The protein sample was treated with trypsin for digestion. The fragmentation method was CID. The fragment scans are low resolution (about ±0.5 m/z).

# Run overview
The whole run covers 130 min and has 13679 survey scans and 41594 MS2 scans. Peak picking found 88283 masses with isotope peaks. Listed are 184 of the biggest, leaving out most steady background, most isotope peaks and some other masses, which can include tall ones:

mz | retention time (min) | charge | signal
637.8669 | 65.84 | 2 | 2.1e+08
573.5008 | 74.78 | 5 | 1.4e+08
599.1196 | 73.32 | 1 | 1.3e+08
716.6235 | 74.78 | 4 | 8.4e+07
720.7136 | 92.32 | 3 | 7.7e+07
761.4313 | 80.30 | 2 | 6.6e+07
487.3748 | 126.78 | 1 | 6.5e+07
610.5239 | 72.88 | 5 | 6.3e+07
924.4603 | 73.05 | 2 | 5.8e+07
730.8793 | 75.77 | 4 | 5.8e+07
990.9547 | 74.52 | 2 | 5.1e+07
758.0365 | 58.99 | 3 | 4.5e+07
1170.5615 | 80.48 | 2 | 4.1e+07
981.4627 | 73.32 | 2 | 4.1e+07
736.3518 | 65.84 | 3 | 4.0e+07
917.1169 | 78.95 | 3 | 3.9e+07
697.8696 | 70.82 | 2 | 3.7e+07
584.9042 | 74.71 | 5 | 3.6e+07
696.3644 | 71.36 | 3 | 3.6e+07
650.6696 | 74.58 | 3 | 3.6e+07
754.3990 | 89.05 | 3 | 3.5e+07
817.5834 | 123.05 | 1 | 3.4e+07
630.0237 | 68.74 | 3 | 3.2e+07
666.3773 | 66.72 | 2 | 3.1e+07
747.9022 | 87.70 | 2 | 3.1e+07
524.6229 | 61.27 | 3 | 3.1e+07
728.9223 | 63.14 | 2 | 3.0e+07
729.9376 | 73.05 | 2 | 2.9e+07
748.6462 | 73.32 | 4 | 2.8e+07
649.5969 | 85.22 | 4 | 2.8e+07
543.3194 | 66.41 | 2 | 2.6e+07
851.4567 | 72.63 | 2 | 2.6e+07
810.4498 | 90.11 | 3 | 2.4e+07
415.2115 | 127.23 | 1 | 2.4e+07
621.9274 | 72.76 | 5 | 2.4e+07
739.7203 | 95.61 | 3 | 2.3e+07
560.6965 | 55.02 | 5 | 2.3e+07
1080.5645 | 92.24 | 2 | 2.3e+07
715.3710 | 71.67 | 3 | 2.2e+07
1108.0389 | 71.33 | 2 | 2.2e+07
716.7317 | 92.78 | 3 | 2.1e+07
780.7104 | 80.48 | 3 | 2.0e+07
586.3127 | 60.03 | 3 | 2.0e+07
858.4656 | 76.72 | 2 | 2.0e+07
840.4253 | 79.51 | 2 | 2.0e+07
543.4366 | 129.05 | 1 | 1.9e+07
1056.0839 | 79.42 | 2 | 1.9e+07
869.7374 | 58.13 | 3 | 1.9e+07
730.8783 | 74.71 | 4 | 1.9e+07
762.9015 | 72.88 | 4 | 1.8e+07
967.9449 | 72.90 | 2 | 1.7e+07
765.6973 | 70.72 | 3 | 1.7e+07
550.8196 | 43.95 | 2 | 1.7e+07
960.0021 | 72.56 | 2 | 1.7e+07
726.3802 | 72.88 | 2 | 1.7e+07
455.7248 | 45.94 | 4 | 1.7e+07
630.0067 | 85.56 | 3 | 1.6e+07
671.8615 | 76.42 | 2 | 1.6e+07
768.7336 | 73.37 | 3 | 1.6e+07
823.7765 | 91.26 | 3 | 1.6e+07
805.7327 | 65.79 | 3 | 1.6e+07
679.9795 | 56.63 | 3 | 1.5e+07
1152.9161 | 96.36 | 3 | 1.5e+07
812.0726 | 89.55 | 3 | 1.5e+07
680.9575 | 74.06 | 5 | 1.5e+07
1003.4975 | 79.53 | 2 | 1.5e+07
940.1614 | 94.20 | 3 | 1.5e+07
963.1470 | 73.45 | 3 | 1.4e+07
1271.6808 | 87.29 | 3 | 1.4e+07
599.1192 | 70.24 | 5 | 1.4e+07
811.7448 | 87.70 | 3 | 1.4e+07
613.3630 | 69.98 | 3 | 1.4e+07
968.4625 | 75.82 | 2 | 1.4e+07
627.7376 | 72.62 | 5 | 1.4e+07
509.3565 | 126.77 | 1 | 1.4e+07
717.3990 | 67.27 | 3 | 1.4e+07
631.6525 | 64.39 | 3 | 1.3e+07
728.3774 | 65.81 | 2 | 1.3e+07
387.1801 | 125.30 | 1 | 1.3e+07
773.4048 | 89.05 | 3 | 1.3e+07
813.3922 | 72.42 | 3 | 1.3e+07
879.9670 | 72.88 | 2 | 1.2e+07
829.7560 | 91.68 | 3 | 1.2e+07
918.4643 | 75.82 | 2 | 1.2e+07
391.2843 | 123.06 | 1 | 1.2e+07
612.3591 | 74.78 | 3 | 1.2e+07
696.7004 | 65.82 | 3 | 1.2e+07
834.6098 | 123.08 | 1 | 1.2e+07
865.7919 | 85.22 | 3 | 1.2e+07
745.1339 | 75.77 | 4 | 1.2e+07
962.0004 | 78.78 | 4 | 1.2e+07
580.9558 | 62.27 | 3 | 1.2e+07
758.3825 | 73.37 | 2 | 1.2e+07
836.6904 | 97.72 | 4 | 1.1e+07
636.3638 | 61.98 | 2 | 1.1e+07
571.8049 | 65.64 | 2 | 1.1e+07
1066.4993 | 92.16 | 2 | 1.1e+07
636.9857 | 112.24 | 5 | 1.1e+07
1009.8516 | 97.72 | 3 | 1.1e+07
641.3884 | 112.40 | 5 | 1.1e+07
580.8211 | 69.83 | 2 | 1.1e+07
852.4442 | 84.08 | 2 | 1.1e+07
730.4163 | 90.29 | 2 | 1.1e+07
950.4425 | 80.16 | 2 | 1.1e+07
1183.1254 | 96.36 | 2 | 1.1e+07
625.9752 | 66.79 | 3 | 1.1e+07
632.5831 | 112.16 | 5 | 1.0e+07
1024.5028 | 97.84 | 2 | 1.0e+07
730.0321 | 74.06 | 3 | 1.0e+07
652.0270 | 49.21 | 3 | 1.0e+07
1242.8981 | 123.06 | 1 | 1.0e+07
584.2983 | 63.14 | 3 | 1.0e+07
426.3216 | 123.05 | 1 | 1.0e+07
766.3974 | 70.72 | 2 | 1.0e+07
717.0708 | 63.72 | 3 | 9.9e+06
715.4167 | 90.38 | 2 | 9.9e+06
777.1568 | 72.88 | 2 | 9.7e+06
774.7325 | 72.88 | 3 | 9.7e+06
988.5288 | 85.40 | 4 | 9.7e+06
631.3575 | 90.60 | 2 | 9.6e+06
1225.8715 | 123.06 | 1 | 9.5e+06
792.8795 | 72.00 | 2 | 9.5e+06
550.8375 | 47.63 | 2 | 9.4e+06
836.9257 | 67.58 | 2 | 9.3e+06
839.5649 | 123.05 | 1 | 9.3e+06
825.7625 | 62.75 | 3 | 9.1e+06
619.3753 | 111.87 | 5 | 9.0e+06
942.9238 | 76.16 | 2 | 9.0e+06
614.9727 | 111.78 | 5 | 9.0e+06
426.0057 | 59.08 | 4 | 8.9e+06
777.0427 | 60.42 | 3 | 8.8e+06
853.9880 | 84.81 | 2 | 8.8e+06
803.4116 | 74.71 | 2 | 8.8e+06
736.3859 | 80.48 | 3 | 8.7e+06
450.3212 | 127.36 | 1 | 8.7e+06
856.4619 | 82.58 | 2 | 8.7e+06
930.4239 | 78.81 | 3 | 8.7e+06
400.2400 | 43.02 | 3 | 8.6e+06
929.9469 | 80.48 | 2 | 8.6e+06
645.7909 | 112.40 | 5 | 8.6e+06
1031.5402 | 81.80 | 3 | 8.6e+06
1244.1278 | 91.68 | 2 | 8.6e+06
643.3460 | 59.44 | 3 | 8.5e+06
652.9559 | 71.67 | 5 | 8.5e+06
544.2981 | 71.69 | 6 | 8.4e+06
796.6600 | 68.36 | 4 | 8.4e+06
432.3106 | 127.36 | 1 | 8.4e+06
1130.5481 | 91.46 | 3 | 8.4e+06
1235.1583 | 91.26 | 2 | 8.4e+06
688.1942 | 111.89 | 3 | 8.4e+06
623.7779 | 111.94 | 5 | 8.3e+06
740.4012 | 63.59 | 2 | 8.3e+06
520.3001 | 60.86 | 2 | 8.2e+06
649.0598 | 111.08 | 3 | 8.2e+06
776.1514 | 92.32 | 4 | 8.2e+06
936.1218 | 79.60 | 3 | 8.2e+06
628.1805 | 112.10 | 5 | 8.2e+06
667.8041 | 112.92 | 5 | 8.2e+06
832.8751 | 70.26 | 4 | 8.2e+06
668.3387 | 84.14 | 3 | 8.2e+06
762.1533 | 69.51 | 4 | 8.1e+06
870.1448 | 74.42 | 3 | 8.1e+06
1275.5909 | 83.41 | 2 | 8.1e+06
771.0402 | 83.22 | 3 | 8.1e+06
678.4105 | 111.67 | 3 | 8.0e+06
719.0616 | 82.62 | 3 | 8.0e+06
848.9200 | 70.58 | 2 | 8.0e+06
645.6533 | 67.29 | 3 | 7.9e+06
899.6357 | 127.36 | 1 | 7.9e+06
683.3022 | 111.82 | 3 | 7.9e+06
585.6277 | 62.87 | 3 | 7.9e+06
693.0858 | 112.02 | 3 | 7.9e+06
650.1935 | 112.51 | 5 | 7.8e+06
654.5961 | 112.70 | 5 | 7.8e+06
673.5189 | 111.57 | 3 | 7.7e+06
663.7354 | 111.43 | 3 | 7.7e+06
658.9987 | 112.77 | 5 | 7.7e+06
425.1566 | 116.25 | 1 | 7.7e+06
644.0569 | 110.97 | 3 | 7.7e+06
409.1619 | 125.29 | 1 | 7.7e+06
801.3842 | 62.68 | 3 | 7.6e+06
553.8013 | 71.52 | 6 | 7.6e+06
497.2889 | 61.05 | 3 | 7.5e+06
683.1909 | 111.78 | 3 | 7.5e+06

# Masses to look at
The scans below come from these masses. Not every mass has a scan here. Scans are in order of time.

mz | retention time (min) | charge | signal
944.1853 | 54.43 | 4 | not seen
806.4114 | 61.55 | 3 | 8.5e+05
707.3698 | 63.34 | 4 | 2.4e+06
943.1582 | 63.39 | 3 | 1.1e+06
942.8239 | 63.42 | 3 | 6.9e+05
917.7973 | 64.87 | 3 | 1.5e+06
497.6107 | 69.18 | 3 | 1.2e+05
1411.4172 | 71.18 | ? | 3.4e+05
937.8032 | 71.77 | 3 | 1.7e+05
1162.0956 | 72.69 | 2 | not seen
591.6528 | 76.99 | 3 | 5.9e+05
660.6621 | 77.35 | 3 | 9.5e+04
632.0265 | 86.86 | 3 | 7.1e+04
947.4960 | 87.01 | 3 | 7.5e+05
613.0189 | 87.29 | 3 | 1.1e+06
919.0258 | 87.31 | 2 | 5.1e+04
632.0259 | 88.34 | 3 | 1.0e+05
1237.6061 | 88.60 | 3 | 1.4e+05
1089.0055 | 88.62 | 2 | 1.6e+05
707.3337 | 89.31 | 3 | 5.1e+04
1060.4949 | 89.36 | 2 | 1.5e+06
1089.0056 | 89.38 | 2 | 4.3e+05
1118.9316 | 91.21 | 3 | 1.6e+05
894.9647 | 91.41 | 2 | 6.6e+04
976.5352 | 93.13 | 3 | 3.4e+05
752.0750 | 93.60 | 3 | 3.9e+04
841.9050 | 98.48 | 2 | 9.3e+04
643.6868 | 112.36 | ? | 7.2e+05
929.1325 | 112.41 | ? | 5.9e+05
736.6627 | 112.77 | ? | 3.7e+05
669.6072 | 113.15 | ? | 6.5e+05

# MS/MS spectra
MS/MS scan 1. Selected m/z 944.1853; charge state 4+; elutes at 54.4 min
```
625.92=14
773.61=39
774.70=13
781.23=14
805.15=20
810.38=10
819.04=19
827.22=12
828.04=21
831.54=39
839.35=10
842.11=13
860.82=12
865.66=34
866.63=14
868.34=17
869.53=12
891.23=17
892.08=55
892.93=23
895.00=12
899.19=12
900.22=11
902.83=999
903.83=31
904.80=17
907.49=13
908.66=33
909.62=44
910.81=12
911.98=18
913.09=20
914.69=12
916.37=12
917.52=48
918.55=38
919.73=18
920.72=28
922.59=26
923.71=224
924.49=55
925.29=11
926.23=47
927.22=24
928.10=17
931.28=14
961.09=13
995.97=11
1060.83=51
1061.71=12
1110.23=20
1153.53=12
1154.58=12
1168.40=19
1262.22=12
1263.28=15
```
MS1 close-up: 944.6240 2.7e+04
Peak assignments: 909.62 -> y16^2, 922.59 -> y25^3, 892.08 -> b16^2
Best match: APLRVQVQDNEGC(+57.02)SVEATVKDNGN(+0.98)GTYSC(+57.02)SYVPR isolated at M+2 (30%); APLRVQVQDNEGC(+57.02)SVEATVKDN(+0.98)GNGTYSC(+57.02)SYVPR isolated at M+2 (30%)

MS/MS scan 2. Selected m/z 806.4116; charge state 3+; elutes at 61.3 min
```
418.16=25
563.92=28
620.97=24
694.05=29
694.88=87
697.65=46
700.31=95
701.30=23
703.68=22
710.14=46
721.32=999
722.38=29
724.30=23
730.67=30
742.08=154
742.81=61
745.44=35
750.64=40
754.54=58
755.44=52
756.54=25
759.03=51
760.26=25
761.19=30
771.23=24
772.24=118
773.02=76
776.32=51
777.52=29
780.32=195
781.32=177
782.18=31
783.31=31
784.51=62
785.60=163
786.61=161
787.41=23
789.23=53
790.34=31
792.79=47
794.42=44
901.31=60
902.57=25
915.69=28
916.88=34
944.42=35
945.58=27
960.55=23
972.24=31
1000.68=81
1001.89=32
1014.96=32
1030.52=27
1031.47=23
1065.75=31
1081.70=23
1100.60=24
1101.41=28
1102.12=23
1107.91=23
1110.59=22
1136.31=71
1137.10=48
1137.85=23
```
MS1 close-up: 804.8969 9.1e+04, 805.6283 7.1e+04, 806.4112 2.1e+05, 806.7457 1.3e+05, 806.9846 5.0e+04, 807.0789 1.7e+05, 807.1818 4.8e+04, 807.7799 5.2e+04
Peak assignments: 418.16 -> y4, 772.24 -> y7 +QIL, 1030.52 -> y9 +EE, 721.32 -> y19^3, 1000.68 -> b17^2, 780.32 -> b7-17
Best match: (+57.02)-AKPKEADESLNFEEQILEAAK (25%)

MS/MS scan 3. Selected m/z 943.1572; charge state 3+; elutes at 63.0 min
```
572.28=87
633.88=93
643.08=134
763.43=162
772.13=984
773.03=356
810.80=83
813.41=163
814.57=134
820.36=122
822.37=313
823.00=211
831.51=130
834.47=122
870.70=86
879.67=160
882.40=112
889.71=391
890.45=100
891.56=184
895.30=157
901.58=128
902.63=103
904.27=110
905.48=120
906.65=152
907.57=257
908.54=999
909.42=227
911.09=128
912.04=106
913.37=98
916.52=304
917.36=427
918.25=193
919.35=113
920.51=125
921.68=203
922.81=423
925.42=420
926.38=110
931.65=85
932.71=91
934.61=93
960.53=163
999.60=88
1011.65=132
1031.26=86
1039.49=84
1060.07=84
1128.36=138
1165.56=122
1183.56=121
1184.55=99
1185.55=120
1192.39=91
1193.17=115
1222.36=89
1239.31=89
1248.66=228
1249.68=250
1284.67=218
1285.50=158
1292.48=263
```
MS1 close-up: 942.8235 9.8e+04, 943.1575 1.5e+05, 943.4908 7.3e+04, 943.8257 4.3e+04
Peak assignments: 572.28 -> y5, 813.41 -> y7 +QL, 960.53 -> y8 +F, 772.13 -> y13^2, 822.37 -> y14^2 +T, 904.27 -> y15^2 +Y, 1183.56 -> b10, 1284.67 -> b11 +T, 643.08 -> b11^2, 1128.36 -> b19^2, 1192.39 -> b20^2 +Q, 1248.66 -> b21^2 +L, 1292.48 -> b22^2 +S, 901.58 -> b8-18, 1165.56 -> b10-18, 1184.55 -> b10 isotope, 1285.50 -> b11 isotope
Best match: FTHLGHILTYTPQNNEFQLQLSPK isolated at M+1 (80%)

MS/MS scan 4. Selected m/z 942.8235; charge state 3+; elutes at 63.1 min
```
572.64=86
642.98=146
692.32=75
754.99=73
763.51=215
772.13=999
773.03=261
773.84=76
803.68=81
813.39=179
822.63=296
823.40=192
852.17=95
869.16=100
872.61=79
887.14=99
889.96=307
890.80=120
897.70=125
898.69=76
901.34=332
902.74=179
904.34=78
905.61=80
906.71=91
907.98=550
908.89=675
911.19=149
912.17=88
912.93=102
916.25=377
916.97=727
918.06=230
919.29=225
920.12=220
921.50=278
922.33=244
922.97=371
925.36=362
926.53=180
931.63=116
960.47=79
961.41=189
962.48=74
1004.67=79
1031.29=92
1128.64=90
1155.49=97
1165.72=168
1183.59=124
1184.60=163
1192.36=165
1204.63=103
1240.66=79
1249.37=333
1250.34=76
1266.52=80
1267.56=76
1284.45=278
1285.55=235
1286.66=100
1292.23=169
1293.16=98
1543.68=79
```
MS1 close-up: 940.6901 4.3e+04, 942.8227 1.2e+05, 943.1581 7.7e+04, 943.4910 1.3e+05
Peak assignments: 813.39 -> y7, 960.47 -> y8 +F, 772.13 -> y13^2, 822.63 -> y14^2 +T, 904.34 -> y15^2 +Y, 1284.45 -> b11, 642.98 -> b11^2, 869.16 -> b15^2, 1192.36 -> b20^2, 1292.23 -> b22^2 +LS, 901.34 -> b8-18, 1266.52 -> b11-18, 1155.49 -> a10 or y20-18^2, 1267.56 -> b11-18 isotope, 1285.55 -> b11 isotope
Best match: FTHLGHILTYTPQNNEFQLQLSPK (90%)

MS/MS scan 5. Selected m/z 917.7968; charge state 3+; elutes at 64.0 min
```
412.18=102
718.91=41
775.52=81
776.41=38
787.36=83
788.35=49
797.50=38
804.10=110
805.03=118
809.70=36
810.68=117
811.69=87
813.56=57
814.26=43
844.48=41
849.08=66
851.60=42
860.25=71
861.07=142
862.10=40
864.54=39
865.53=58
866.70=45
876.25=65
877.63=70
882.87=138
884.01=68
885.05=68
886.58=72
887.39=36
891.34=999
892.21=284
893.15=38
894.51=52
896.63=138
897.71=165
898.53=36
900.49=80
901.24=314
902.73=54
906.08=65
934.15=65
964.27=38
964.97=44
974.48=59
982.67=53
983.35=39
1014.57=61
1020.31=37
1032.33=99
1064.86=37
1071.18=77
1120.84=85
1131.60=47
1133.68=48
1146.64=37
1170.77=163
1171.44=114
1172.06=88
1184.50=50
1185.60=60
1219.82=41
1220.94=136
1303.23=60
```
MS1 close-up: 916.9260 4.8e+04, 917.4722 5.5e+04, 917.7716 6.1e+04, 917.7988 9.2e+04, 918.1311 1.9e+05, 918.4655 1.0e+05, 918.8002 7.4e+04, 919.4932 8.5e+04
Peak assignments: 412.18 -> y4, 1032.33 -> y9, 1131.60 -> y10 +V, 787.36 -> y14^2, 1133.68 -> y19^2, 718.91 -> b12^2, 775.52 -> b13^2 +L, 810.68 -> b14^2 +A, 934.15 -> b16^2 +VF, 1170.77 -> b20^2, 1303.23 -> b23^2 +PPA, 1185.60 -> y11-17
Best match: ALEATTEH(+57.02)IRQELAVFC(+57.02)SPEPPAK (40%); ALEATTE(+57.02)HIRQELAVFC(+57.02)SPEPPAK (15%); ALEATTEHIRQE(+57.02)LAVFC(+57.02)SPEPPAK (15%)

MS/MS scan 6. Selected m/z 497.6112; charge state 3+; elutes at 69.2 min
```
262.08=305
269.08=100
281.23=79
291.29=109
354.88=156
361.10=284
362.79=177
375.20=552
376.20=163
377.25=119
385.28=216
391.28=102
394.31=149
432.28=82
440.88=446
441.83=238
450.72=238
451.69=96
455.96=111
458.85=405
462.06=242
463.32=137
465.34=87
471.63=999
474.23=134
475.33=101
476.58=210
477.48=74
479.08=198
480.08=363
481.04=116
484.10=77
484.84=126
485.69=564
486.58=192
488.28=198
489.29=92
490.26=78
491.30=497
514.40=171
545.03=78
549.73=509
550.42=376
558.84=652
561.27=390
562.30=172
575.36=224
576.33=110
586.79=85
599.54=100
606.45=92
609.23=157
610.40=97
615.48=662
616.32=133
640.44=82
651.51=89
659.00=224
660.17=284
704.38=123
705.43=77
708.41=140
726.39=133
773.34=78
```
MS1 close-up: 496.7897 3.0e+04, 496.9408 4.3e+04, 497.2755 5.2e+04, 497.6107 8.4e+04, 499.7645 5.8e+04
Peak assignments: 262.08 -> y2 +SR, 375.20 -> y3 +L, 488.28 -> y4 +I, 575.36 -> y5 +S, 704.38 -> y6 +E, 394.31 -> b7^2, 458.85 -> b8^2 +E, 558.84 -> b10^2 +SI, 615.48 -> b11^2 +L, 659.00 -> b12^2 or y12-18^2, 376.20 -> y3 isotope, 576.33 -> y5 isotope
Best match: RSLTESLESILSR (99%)

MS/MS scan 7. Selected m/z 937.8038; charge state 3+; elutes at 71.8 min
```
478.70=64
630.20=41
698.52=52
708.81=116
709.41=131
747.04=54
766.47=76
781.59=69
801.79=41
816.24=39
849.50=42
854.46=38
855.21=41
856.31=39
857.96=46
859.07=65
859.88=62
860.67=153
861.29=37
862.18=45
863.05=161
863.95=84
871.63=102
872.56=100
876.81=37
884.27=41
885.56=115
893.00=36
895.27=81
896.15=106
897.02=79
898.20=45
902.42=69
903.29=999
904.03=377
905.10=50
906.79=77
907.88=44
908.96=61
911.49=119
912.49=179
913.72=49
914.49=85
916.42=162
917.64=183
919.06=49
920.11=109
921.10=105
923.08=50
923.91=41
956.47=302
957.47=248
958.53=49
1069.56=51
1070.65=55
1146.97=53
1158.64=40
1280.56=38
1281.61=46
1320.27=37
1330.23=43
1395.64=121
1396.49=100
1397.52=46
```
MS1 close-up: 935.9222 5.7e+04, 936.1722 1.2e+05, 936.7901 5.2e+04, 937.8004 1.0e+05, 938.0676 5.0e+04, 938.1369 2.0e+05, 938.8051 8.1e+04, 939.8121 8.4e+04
Peak assignments: 956.47 -> y8, 1069.56 -> y9 +L, 708.81 -> y12^2 +PSY, 1280.56 -> b10, 1395.64 -> b11 +D, 698.52 -> b11^2, 747.04 -> b12^2 +P, 863.05 -> b14-18^2, 1396.49 -> b11 isotope
Best match: (+57.02)-YYLNDLDRVADPSYLPTQQDVLR (35%)

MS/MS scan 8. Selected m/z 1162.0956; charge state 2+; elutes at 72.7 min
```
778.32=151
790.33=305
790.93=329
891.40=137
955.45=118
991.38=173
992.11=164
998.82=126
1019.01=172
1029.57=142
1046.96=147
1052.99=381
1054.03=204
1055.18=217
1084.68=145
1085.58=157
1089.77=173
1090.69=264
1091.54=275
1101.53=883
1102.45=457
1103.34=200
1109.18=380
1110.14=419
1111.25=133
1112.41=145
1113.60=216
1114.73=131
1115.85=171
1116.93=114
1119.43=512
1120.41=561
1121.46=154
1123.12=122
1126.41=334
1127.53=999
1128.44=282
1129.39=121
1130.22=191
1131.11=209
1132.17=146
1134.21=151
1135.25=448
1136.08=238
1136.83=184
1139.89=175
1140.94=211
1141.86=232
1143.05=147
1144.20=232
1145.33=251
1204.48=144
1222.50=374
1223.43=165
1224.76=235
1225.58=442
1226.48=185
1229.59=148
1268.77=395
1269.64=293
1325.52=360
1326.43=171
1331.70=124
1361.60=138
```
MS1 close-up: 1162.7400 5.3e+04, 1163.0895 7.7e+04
Peak assignments: 778.32 -> y7, 891.40 -> y8 +I, 1101.53 -> y10 +PI, 1229.59 -> y11 +Q, 1222.50 -> b10, 1204.48 -> b10-18, 1102.45 -> y10 isotope, 1223.43 -> b10 isotope
Best match: LEVFLC(+57.02)C(+57.02)ATQPIIESSTNIK (65%)

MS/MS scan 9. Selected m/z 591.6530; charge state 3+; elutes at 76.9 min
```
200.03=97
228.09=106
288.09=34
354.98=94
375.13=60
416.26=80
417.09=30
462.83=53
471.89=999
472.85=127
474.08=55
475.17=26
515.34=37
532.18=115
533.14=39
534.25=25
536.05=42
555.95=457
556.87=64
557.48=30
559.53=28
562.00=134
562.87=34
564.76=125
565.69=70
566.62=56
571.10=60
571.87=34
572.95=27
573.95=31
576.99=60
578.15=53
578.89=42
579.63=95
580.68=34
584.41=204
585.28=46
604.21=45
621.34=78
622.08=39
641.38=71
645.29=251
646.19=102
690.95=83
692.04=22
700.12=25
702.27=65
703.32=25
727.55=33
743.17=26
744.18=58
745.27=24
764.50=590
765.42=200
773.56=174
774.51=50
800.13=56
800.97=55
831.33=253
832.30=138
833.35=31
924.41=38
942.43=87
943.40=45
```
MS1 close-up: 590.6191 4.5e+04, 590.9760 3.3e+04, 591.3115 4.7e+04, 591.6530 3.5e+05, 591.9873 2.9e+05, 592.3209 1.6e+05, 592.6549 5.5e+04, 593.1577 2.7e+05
Peak assignments: no ion series assigned
Best match: unassigned

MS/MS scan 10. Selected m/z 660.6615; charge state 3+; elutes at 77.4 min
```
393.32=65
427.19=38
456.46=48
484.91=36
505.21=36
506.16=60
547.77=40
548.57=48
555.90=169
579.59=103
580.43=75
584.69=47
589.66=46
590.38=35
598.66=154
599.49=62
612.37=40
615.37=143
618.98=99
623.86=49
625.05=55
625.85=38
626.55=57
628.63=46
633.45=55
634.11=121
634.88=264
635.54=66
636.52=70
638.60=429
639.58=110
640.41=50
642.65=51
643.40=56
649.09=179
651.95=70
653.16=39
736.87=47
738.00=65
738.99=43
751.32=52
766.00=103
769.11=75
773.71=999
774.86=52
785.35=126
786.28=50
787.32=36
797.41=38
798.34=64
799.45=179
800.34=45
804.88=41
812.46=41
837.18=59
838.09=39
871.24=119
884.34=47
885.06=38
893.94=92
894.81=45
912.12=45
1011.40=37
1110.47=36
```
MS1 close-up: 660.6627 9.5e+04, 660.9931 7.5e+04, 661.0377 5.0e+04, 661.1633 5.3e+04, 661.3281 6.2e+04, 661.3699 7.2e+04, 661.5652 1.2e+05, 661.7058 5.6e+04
Peak assignments: 505.21 -> y4, 751.32 -> y6 +VF, 1011.40 -> b9, 579.59 -> b10^2 +F, 615.37 -> b11^2 +A, 634.11 -> y11^2 or y5-18
Best match: (+57.02)-VADIEQQAVFAVFDENK (35%)

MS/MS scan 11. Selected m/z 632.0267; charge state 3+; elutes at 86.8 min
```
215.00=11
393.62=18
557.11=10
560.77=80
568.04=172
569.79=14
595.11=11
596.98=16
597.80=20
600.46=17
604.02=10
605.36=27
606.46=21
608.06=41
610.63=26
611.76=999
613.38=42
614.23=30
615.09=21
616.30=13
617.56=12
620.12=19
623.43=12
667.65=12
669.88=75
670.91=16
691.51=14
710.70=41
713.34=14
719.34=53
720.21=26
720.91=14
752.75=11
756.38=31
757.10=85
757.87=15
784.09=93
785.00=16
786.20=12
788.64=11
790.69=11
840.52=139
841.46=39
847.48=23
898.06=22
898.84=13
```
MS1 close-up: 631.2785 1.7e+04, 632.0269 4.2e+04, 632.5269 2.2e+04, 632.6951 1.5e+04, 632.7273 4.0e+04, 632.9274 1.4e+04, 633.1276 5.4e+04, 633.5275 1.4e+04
Peak assignments: 613.38 -> y12^2, 669.88 -> y13^2 +L, 784.09 -> y15^2 +EV, 840.52 -> y16^2 +I, 898.06 -> y17^2 +D, 756.38 -> b7, 611.76 -> b12-18^2
Best match: VDIEVLSVLASLGASVH(+57.02)K (35%)

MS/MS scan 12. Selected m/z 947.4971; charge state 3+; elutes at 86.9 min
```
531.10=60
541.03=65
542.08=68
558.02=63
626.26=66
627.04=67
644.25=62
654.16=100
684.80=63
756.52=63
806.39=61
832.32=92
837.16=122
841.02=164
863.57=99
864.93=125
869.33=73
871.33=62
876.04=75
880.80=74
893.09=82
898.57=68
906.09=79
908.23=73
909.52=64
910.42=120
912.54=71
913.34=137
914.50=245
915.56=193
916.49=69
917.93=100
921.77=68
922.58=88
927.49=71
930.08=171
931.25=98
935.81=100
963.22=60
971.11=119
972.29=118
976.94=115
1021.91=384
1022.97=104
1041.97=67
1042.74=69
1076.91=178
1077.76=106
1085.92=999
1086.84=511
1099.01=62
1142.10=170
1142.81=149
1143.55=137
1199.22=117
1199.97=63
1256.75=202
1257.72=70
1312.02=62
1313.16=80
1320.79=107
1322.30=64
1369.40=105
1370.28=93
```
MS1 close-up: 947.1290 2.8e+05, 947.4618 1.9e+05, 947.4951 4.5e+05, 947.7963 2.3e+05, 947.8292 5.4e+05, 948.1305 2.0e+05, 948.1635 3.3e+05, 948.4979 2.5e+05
Peak assignments: 841.02 -> y14^2, 914.50 -> y15^2 +F, 971.11 -> y16^2 +I, 1021.91 -> y17^2 +T, 1085.92 -> y18^2 +Q, 1142.10 -> y19^2 +I, 1199.22 -> y20^2 +N, 1320.79 -> y22^2 +EN, 1143.55 -> b10-17
Best match: LSENNIQTIFAVTEEFQPVYKELK (90%)

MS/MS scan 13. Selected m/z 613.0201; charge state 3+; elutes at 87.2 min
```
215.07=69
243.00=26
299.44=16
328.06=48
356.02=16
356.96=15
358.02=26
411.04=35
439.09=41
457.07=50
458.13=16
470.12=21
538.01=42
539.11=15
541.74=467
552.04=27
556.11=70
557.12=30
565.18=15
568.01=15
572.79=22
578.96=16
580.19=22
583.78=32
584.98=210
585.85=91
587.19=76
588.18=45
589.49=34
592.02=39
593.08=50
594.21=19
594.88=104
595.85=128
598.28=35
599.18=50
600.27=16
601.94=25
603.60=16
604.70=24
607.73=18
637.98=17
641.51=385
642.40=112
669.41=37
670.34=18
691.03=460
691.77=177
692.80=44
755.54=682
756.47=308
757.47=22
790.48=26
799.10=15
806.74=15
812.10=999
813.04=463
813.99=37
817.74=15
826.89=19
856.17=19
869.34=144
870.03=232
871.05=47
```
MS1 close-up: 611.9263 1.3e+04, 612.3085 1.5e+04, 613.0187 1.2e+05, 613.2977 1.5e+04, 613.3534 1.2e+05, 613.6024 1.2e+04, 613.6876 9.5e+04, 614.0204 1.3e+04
Peak assignments: 470.12 -> y4, 598.28 -> y6 +GA, 584.98 -> y12^2, 641.51 -> y13^2 +L, 691.03 -> y14^2 +V, 755.54 -> y15^2 +E, 812.10 -> y16^2 +I, 215.07 -> b2 +VD, 328.06 -> b3 +I, 457.07 -> b4 +E, 556.11 -> b5 +V, 669.41 -> b6 +L, 439.09 -> b4-18, 541.74 -> y11^2 or y16^3, 869.34 -> y9 or y17^2, 458.13 -> b4 isotope, 557.12 -> b5 isotope, 670.34 -> b6 isotope
Best match: VDIEVLSVLASLGASVHK (99%)

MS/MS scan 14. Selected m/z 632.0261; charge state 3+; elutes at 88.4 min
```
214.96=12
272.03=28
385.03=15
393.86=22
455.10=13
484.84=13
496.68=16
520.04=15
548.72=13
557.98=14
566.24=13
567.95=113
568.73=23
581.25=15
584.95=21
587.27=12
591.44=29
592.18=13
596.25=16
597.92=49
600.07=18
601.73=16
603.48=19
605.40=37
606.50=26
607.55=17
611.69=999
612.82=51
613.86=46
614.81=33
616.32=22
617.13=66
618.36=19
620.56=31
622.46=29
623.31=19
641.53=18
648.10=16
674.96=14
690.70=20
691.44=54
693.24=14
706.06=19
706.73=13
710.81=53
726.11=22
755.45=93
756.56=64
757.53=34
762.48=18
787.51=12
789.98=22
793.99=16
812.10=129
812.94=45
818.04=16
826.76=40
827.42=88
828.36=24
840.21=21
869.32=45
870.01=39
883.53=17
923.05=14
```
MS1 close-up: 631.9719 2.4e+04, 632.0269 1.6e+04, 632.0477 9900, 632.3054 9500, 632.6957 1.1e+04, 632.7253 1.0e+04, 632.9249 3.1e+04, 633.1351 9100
Peak assignments: 755.45 -> y15^2, 812.10 -> y16^2 +I, 272.03 -> b2 +(+57.02)-VD, 726.11 -> b6
Best match: (+57.02)-VDIEVLSVLASLGASVHK (30%); VD(+57.02)IEVLSVLASLGASVHK (5%)

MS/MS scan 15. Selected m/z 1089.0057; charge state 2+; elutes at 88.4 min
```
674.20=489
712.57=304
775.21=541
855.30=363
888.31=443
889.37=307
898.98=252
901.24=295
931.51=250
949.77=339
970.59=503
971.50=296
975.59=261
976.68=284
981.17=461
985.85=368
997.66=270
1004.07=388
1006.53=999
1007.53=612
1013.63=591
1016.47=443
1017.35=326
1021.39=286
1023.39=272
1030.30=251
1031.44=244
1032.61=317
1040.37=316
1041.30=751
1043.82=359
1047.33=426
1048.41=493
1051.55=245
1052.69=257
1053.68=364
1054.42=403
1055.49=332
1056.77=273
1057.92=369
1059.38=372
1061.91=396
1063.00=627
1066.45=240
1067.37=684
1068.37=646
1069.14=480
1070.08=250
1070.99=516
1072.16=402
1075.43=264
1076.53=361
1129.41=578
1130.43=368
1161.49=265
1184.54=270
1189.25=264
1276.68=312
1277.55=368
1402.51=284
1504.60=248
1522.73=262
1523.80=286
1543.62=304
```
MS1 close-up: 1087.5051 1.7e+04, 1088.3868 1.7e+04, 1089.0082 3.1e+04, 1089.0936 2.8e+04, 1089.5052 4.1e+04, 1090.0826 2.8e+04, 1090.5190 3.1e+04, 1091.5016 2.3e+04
Peak assignments: 674.20 -> y6, 775.21 -> y7 +T, 888.31 -> y8 +L, 1016.47 -> y9 +Q, 1129.41 -> y10 +L, 1276.68 -> y11 +F, 1504.60 -> y13 +DL, 931.51 -> y16^2 +LDE, 901.24 -> b8, 1048.41 -> b9 +F, 1161.49 -> b10 +L, 1402.51 -> b12 +QL, 1051.55 -> y18-18^2, 1030.30 -> b9-18, 889.37 -> y8 isotope, 1017.35 -> y9 isotope, 1130.43 -> y10 isotope
Best match: GEELDEDLFLQLTGGH(+57.02)EAF (55%); GEELDEDLFLQLTGGHE(+57.02)AF (20%)

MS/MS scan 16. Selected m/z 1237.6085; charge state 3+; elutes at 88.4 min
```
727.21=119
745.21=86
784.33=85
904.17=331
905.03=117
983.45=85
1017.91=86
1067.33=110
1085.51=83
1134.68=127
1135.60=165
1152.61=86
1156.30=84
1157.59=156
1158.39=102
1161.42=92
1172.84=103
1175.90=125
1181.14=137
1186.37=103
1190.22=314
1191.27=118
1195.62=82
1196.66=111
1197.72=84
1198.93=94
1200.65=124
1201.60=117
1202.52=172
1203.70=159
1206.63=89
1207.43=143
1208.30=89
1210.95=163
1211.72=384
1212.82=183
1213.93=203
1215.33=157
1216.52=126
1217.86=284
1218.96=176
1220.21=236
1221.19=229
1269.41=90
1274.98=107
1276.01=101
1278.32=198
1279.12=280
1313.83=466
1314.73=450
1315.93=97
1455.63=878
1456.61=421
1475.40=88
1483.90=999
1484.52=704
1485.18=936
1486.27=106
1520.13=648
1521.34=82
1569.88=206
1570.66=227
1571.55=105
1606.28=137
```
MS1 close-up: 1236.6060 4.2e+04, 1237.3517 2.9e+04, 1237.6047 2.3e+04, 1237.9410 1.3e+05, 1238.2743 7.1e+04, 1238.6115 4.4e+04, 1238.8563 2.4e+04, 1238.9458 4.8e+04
Peak assignments: 904.17 -> y16^2, 1017.91 -> y18^2 +NI, 1134.68 -> y20^2 +FS, 1278.32 -> y23^2 +GTE, 1313.83 -> y24^2 +A, 1455.63 -> y27^2 +PSV, 1483.90 -> y28^2 +G, 1569.88 -> y30^2 +TA, 1181.14 -> y34^3, 745.21 -> b8, 1085.51 -> b12, 1190.22 -> y21-18^2, 784.33 -> b9-18, 1195.62 -> b14-18
Best match: GLSDEATAGPSVAGTEFSNIPGLLAIEHELQQDSEK (90%)

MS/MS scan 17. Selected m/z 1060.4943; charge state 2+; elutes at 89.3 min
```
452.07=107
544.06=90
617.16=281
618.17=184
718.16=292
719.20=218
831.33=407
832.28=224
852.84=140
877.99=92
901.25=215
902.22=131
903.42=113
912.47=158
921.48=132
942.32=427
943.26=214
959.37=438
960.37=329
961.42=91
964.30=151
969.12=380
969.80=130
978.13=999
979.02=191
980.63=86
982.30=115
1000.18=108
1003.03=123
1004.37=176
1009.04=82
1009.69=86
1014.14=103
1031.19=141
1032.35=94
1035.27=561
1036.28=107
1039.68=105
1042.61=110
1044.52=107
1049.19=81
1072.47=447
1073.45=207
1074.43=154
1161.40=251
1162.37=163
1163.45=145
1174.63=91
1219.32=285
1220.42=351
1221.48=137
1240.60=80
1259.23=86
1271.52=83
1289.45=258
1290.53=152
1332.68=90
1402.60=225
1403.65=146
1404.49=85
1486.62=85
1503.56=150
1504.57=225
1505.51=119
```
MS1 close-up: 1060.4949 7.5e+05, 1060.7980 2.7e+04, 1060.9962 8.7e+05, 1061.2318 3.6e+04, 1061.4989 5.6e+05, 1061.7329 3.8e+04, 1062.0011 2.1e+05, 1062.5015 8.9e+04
Peak assignments: 617.16 -> y6, 718.16 -> y7 +T, 831.33 -> y8 +L, 959.37 -> y9 +Q, 1072.47 -> y10 +L, 1332.68 -> y12 +LF, 544.06 -> b5, 901.25 -> b8 +EDL, 1161.40 -> b10 +FL, 1289.45 -> b11 +Q, 1402.60 -> b12 +L, 1503.56 -> b13 +T, 877.99 -> b16^2 +GGH, 978.13 -> b18^2 +EA, 1271.52 -> b11-18, 1486.62 -> b13-17, 942.32 -> b17^2 or y9-17, 832.28 -> y8 isotope, 902.22 -> b8 isotope, 960.37 -> y9 isotope, 1073.45 -> y10 isotope, 1162.37 -> b10 isotope, 1290.53 -> b11 isotope, 1403.65 -> b12 isotope
Best match: GEELDEDLFLQLTGGHEAF (99%)

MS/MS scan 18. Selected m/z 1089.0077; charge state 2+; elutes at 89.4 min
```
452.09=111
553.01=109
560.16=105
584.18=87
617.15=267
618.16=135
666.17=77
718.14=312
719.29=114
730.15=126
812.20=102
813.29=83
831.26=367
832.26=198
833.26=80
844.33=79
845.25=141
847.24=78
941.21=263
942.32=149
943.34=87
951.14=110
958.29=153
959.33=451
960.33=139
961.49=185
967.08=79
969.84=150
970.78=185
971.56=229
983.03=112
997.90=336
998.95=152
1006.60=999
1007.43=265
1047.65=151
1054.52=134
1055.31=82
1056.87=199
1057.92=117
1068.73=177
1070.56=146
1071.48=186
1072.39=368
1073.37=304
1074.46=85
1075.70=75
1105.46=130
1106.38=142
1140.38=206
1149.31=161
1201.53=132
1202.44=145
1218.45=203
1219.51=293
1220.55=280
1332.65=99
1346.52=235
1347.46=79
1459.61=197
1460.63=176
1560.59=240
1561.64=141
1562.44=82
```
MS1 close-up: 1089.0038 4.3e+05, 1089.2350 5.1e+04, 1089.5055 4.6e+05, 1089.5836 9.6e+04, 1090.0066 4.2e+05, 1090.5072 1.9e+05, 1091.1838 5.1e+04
Relative to scan 17, this peptide measures about 57.03 Da heavier. Recurring here: scan 17's y6, y7, y8, y9, y10 and y12. Shifted by that mass: that scan's b8 to 958.29, b10 to 1218.45, b11 to 1346.52, b12 to 1459.61, b13 to 1560.59.
Peak assignments: 560.16 -> y5, 617.15 -> y6 +G, 718.14 -> y7 +T, 831.26 -> y8 +L, 959.33 -> y9 +Q, 1072.39 -> y10 +L, 1219.51 -> y11 +F, 1332.65 -> y12 +L, 730.15 -> b6, 845.25 -> b7 +D, 958.29 -> b8 +L, 1105.46 -> b9 +F, 1218.45 -> b10 +L, 1346.52 -> b11 +Q, 1459.61 -> b12 +L, 1560.59 -> b13 +T, 1006.60 -> b18^2, 1201.53 -> y11-18, 1202.44 -> y11-17, 618.16 -> y6 isotope, 719.29 -> y7 isotope, 832.26 -> y8 isotope, 960.33 -> y9 isotope, 1073.37 -> y10 isotope, 1220.55 -> y11 isotope, 1347.46 -> b11 isotope, 1460.63 -> b12 isotope, 1561.64 -> b13 isotope
Best match: (+57.02)-GEELDEDLFLQLTGGHEAF (70%)

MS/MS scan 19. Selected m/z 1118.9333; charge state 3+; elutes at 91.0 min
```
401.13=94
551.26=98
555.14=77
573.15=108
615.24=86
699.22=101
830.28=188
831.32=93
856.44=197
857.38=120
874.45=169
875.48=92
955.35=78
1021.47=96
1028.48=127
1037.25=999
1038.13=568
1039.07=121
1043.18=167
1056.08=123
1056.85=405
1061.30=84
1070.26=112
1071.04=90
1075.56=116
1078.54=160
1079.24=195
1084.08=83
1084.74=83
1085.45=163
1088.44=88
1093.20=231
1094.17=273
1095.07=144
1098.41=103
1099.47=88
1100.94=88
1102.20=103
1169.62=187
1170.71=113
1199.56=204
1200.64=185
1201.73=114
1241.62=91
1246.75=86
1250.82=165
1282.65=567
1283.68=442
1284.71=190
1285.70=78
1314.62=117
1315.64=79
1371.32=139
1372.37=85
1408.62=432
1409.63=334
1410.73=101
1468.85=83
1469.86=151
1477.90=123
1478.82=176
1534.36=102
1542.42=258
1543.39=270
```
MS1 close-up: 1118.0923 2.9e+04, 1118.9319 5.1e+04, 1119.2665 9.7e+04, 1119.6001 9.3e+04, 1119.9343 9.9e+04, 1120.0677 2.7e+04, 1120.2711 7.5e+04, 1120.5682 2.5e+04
Peak assignments: 401.13 -> y3 +EPR, 615.24 -> y5 +TL, 856.44 -> y7 +QL, 955.35 -> y8 +V, 1199.56 -> y10 +PF, 1314.62 -> y11 +D, 874.45 -> y16^2, 1037.25 -> y19^2 +PLD, 1543.39 -> y29^2, 1056.85 -> b10, 1169.62 -> b11 +L, 1282.65 -> b12 +L, 1021.47 -> b20^2, 1078.54 -> b21^2 +D, 1477.90 -> b28^2, 1542.42 -> b29^2 +E, 1468.85 -> b28-18^2, 857.38 -> y7 isotope, 1170.71 -> b11 isotope, 1283.68 -> b12 isotope, 1315.64 -> y11 isotope
Best match: LRVELLSASSLLPLDSN(+0.98)GSSDPFVQLTLEPR (85%)

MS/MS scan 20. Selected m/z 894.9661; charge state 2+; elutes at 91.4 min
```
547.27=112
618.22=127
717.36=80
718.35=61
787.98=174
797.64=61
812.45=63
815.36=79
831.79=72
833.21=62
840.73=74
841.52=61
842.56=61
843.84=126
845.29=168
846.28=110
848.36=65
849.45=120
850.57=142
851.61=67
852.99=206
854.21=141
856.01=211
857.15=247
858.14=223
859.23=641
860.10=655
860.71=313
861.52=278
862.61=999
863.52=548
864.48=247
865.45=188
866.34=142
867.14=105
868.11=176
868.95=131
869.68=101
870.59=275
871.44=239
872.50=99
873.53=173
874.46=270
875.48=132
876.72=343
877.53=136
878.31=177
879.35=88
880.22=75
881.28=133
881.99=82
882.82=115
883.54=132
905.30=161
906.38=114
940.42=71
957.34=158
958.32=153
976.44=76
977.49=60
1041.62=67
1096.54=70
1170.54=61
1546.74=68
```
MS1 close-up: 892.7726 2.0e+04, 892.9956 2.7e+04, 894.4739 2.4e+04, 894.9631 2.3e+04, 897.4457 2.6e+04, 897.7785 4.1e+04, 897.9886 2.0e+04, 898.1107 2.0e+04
Peak assignments: 547.27 -> y4, 618.22 -> y5 +A, 717.36 -> y6 +V, 848.36 -> y7 +M, 905.30 -> y8 +G, 883.54 -> b8, 940.42 -> b9 +G, 1170.54 -> b11 +MV, 906.38 -> y8 isotope
Best match: EAQAEQLLGMVAC(+57.02)LVR isolated at M+1 (60%)

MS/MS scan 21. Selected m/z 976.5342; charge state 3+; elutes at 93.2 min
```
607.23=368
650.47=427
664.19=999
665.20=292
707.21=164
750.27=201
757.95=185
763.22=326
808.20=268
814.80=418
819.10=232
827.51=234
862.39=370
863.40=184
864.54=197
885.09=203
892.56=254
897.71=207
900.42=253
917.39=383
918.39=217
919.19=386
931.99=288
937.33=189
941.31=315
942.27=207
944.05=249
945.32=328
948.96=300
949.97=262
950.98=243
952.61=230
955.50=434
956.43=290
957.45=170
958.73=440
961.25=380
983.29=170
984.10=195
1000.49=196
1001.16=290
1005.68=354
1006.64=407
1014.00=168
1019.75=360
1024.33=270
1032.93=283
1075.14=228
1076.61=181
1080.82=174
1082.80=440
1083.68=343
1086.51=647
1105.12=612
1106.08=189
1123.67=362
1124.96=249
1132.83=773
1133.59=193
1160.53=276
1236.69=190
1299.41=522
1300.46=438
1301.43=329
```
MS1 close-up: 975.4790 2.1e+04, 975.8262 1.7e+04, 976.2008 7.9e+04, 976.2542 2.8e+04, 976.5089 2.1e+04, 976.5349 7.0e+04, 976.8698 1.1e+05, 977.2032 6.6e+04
Peak assignments: 607.23 -> y6, 664.19 -> y7 +G, 763.22 -> y8 +V, 862.39 -> y9 +V, 961.25 -> y10 +V, 1299.41 -> y13 +PQI, 650.47 -> y13^2, 707.21 -> y14^2 +L, 827.51 -> y16^2 +IQ, 941.31 -> y18^2 +DI, 1005.68 -> y20^2 +GA, 917.39 -> b8, 757.95 -> b14^2, 814.80 -> b15^2 +L, 983.29 -> b18^2 +PQI, 1032.93 -> b19^2 +V, 1082.80 -> b20^2 +V, 900.42 -> b8-17, 1160.53 -> b11 or b22^2, 665.20 -> y7 isotope, 863.40 -> y9 isotope, 918.39 -> b8 isotope, 1300.46 -> y13 isotope
Best match: LQDVFNTVGADIIQLPQIVVVGTQSSGK isolated at M+1 (85%)

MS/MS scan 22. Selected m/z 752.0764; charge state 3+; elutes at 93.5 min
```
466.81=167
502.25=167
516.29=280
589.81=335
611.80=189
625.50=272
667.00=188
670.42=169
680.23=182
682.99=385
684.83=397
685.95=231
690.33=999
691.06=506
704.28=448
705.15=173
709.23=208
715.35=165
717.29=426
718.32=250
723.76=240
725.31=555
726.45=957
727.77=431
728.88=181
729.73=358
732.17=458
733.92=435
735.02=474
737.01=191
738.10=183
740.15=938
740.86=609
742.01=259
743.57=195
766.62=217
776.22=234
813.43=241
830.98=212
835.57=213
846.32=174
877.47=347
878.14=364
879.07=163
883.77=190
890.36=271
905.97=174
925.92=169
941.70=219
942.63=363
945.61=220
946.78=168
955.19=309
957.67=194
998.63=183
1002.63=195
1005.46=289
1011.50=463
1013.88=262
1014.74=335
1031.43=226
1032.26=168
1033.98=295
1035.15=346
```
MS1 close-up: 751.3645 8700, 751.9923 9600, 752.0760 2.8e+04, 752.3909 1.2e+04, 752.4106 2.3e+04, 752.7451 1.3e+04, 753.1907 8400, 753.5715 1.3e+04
Peak assignments: 704.28 -> y6, 890.36 -> y8 +SV, 1005.46 -> y9 +D, 957.67 -> y17^2, 466.81 -> b8^2, 516.29 -> b9^2 +V, 589.81 -> b10^2 +F, 625.50 -> b11^2 +A, 682.99 -> b12^2 +D, 726.45 -> b13^2 +S, 776.22 -> b14^2 +V, 1011.50 -> b18^2, 705.15 -> y6 isotope
Best match: (+57.02)-GLLQNVHLVFADSVEDILSK (70%)

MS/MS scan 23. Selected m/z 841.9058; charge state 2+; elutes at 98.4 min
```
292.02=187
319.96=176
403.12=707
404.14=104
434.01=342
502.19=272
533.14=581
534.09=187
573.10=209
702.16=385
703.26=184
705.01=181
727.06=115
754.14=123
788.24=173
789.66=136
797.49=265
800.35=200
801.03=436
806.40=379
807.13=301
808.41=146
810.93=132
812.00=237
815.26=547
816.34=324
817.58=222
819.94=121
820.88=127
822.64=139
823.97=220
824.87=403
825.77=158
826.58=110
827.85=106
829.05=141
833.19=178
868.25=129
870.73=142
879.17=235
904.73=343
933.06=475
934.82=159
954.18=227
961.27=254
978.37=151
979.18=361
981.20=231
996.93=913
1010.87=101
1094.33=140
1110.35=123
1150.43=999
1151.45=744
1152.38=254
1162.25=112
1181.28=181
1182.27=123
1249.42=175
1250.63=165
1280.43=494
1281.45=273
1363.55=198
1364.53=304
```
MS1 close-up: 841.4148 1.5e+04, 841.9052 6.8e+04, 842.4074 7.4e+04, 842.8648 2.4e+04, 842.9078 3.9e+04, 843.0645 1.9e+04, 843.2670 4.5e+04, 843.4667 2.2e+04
Peak assignments: 403.12 -> y3 +LDR, 502.19 -> y4 +V, 702.16 -> y6 +EA, 815.26 -> y7 +I, 978.37 -> y8 +Y, 1150.43 -> y10 +GD, 1249.42 -> y11 +V, 1363.55 -> y12 +N, 319.96 -> b2 +(+57.02)-DF, 434.01 -> b3 +N, 533.14 -> b4 +V, 705.01 -> b6 +GD, 868.25 -> b7 +Y, 981.20 -> b8 +I, 1110.35 -> b9 +E, 1181.28 -> b10 +A, 1280.43 -> b11 +V, 573.10 -> b5-17, 292.02 -> a2, 404.14 -> y3 isotope, 534.09 -> b4 isotope, 703.26 -> y6 isotope, 816.34 -> y7 isotope, 1151.45 -> y10 isotope, 1182.27 -> b10 isotope, 1281.45 -> b11 isotope
Best match: (+57.02)-DFNVGDYIEAVLDR (75%)

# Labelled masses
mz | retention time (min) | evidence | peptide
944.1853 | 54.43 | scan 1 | APLRVQVQDNEGC(+57.02)SVEATVKDNGN(+0.98)GTYSC(+57.02)SYVPR isolated at M+2 (only a guess)
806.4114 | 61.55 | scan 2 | (+57.02)-AKPKEADESLNFEEQILEAAK (only a guess)
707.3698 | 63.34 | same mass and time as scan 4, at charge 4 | FTHLGHILTYTPQNNEFQLQLSPK
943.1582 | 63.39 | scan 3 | FTHLGHILTYTPQNNEFQLQLSPK isolated at M+1 (uncertain)
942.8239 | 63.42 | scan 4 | FTHLGHILTYTPQNNEFQLQLSPK
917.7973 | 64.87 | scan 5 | ALEATTEH(+57.02)IRQELAVFC(+57.02)SPEPPAK (only a guess)
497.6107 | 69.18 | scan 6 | RSLTESLESILSR
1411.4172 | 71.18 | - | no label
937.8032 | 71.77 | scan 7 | (+57.02)-YYLNDLDRVADPSYLPTQQDVLR (only a guess)
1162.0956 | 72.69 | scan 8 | LEVFLC(+57.02)C(+57.02)ATQPIIESSTNIK (uncertain)
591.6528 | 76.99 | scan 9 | no label
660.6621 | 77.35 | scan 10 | (+57.02)-VADIEQQAVFAVFDENK (only a guess)
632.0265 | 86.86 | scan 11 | VDIEVLSVLASLGASVH(+57.02)K (only a guess)
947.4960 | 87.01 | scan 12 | LSENNIQTIFAVTEEFQPVYKELK
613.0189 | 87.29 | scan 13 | VDIEVLSVLASLGASVHK
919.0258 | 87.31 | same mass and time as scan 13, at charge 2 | VDIEVLSVLASLGASVHK
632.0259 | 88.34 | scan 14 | (+57.02)-VDIEVLSVLASLGASVHK (only a guess)
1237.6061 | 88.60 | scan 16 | GLSDEATAGPSVAGTEFSNIPGLLAIEHELQQDSEK
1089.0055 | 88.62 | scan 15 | GEELDEDLFLQLTGGH(+57.02)EAF (uncertain)
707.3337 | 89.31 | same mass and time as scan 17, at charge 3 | GEELDEDLFLQLTGGHEAF
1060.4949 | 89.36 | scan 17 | GEELDEDLFLQLTGGHEAF
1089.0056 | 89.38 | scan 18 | (+57.02)-GEELDEDLFLQLTGGHEAF (uncertain)
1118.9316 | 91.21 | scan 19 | LRVELLSASSLLPLDSN(+0.98)GSSDPFVQLTLEPR
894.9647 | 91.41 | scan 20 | EAQAEQLLGMVAC(+57.02)LVR isolated at M+1 (uncertain)
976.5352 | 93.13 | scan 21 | LQDVFNTVGADIIQLPQIVVVGTQSSGK isolated at M+1
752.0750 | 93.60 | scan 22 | (+57.02)-GLLQNVHLVFADSVEDILSK (uncertain)
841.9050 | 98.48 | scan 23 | (+57.02)-DFNVGDYIEAVLDR (uncertain)
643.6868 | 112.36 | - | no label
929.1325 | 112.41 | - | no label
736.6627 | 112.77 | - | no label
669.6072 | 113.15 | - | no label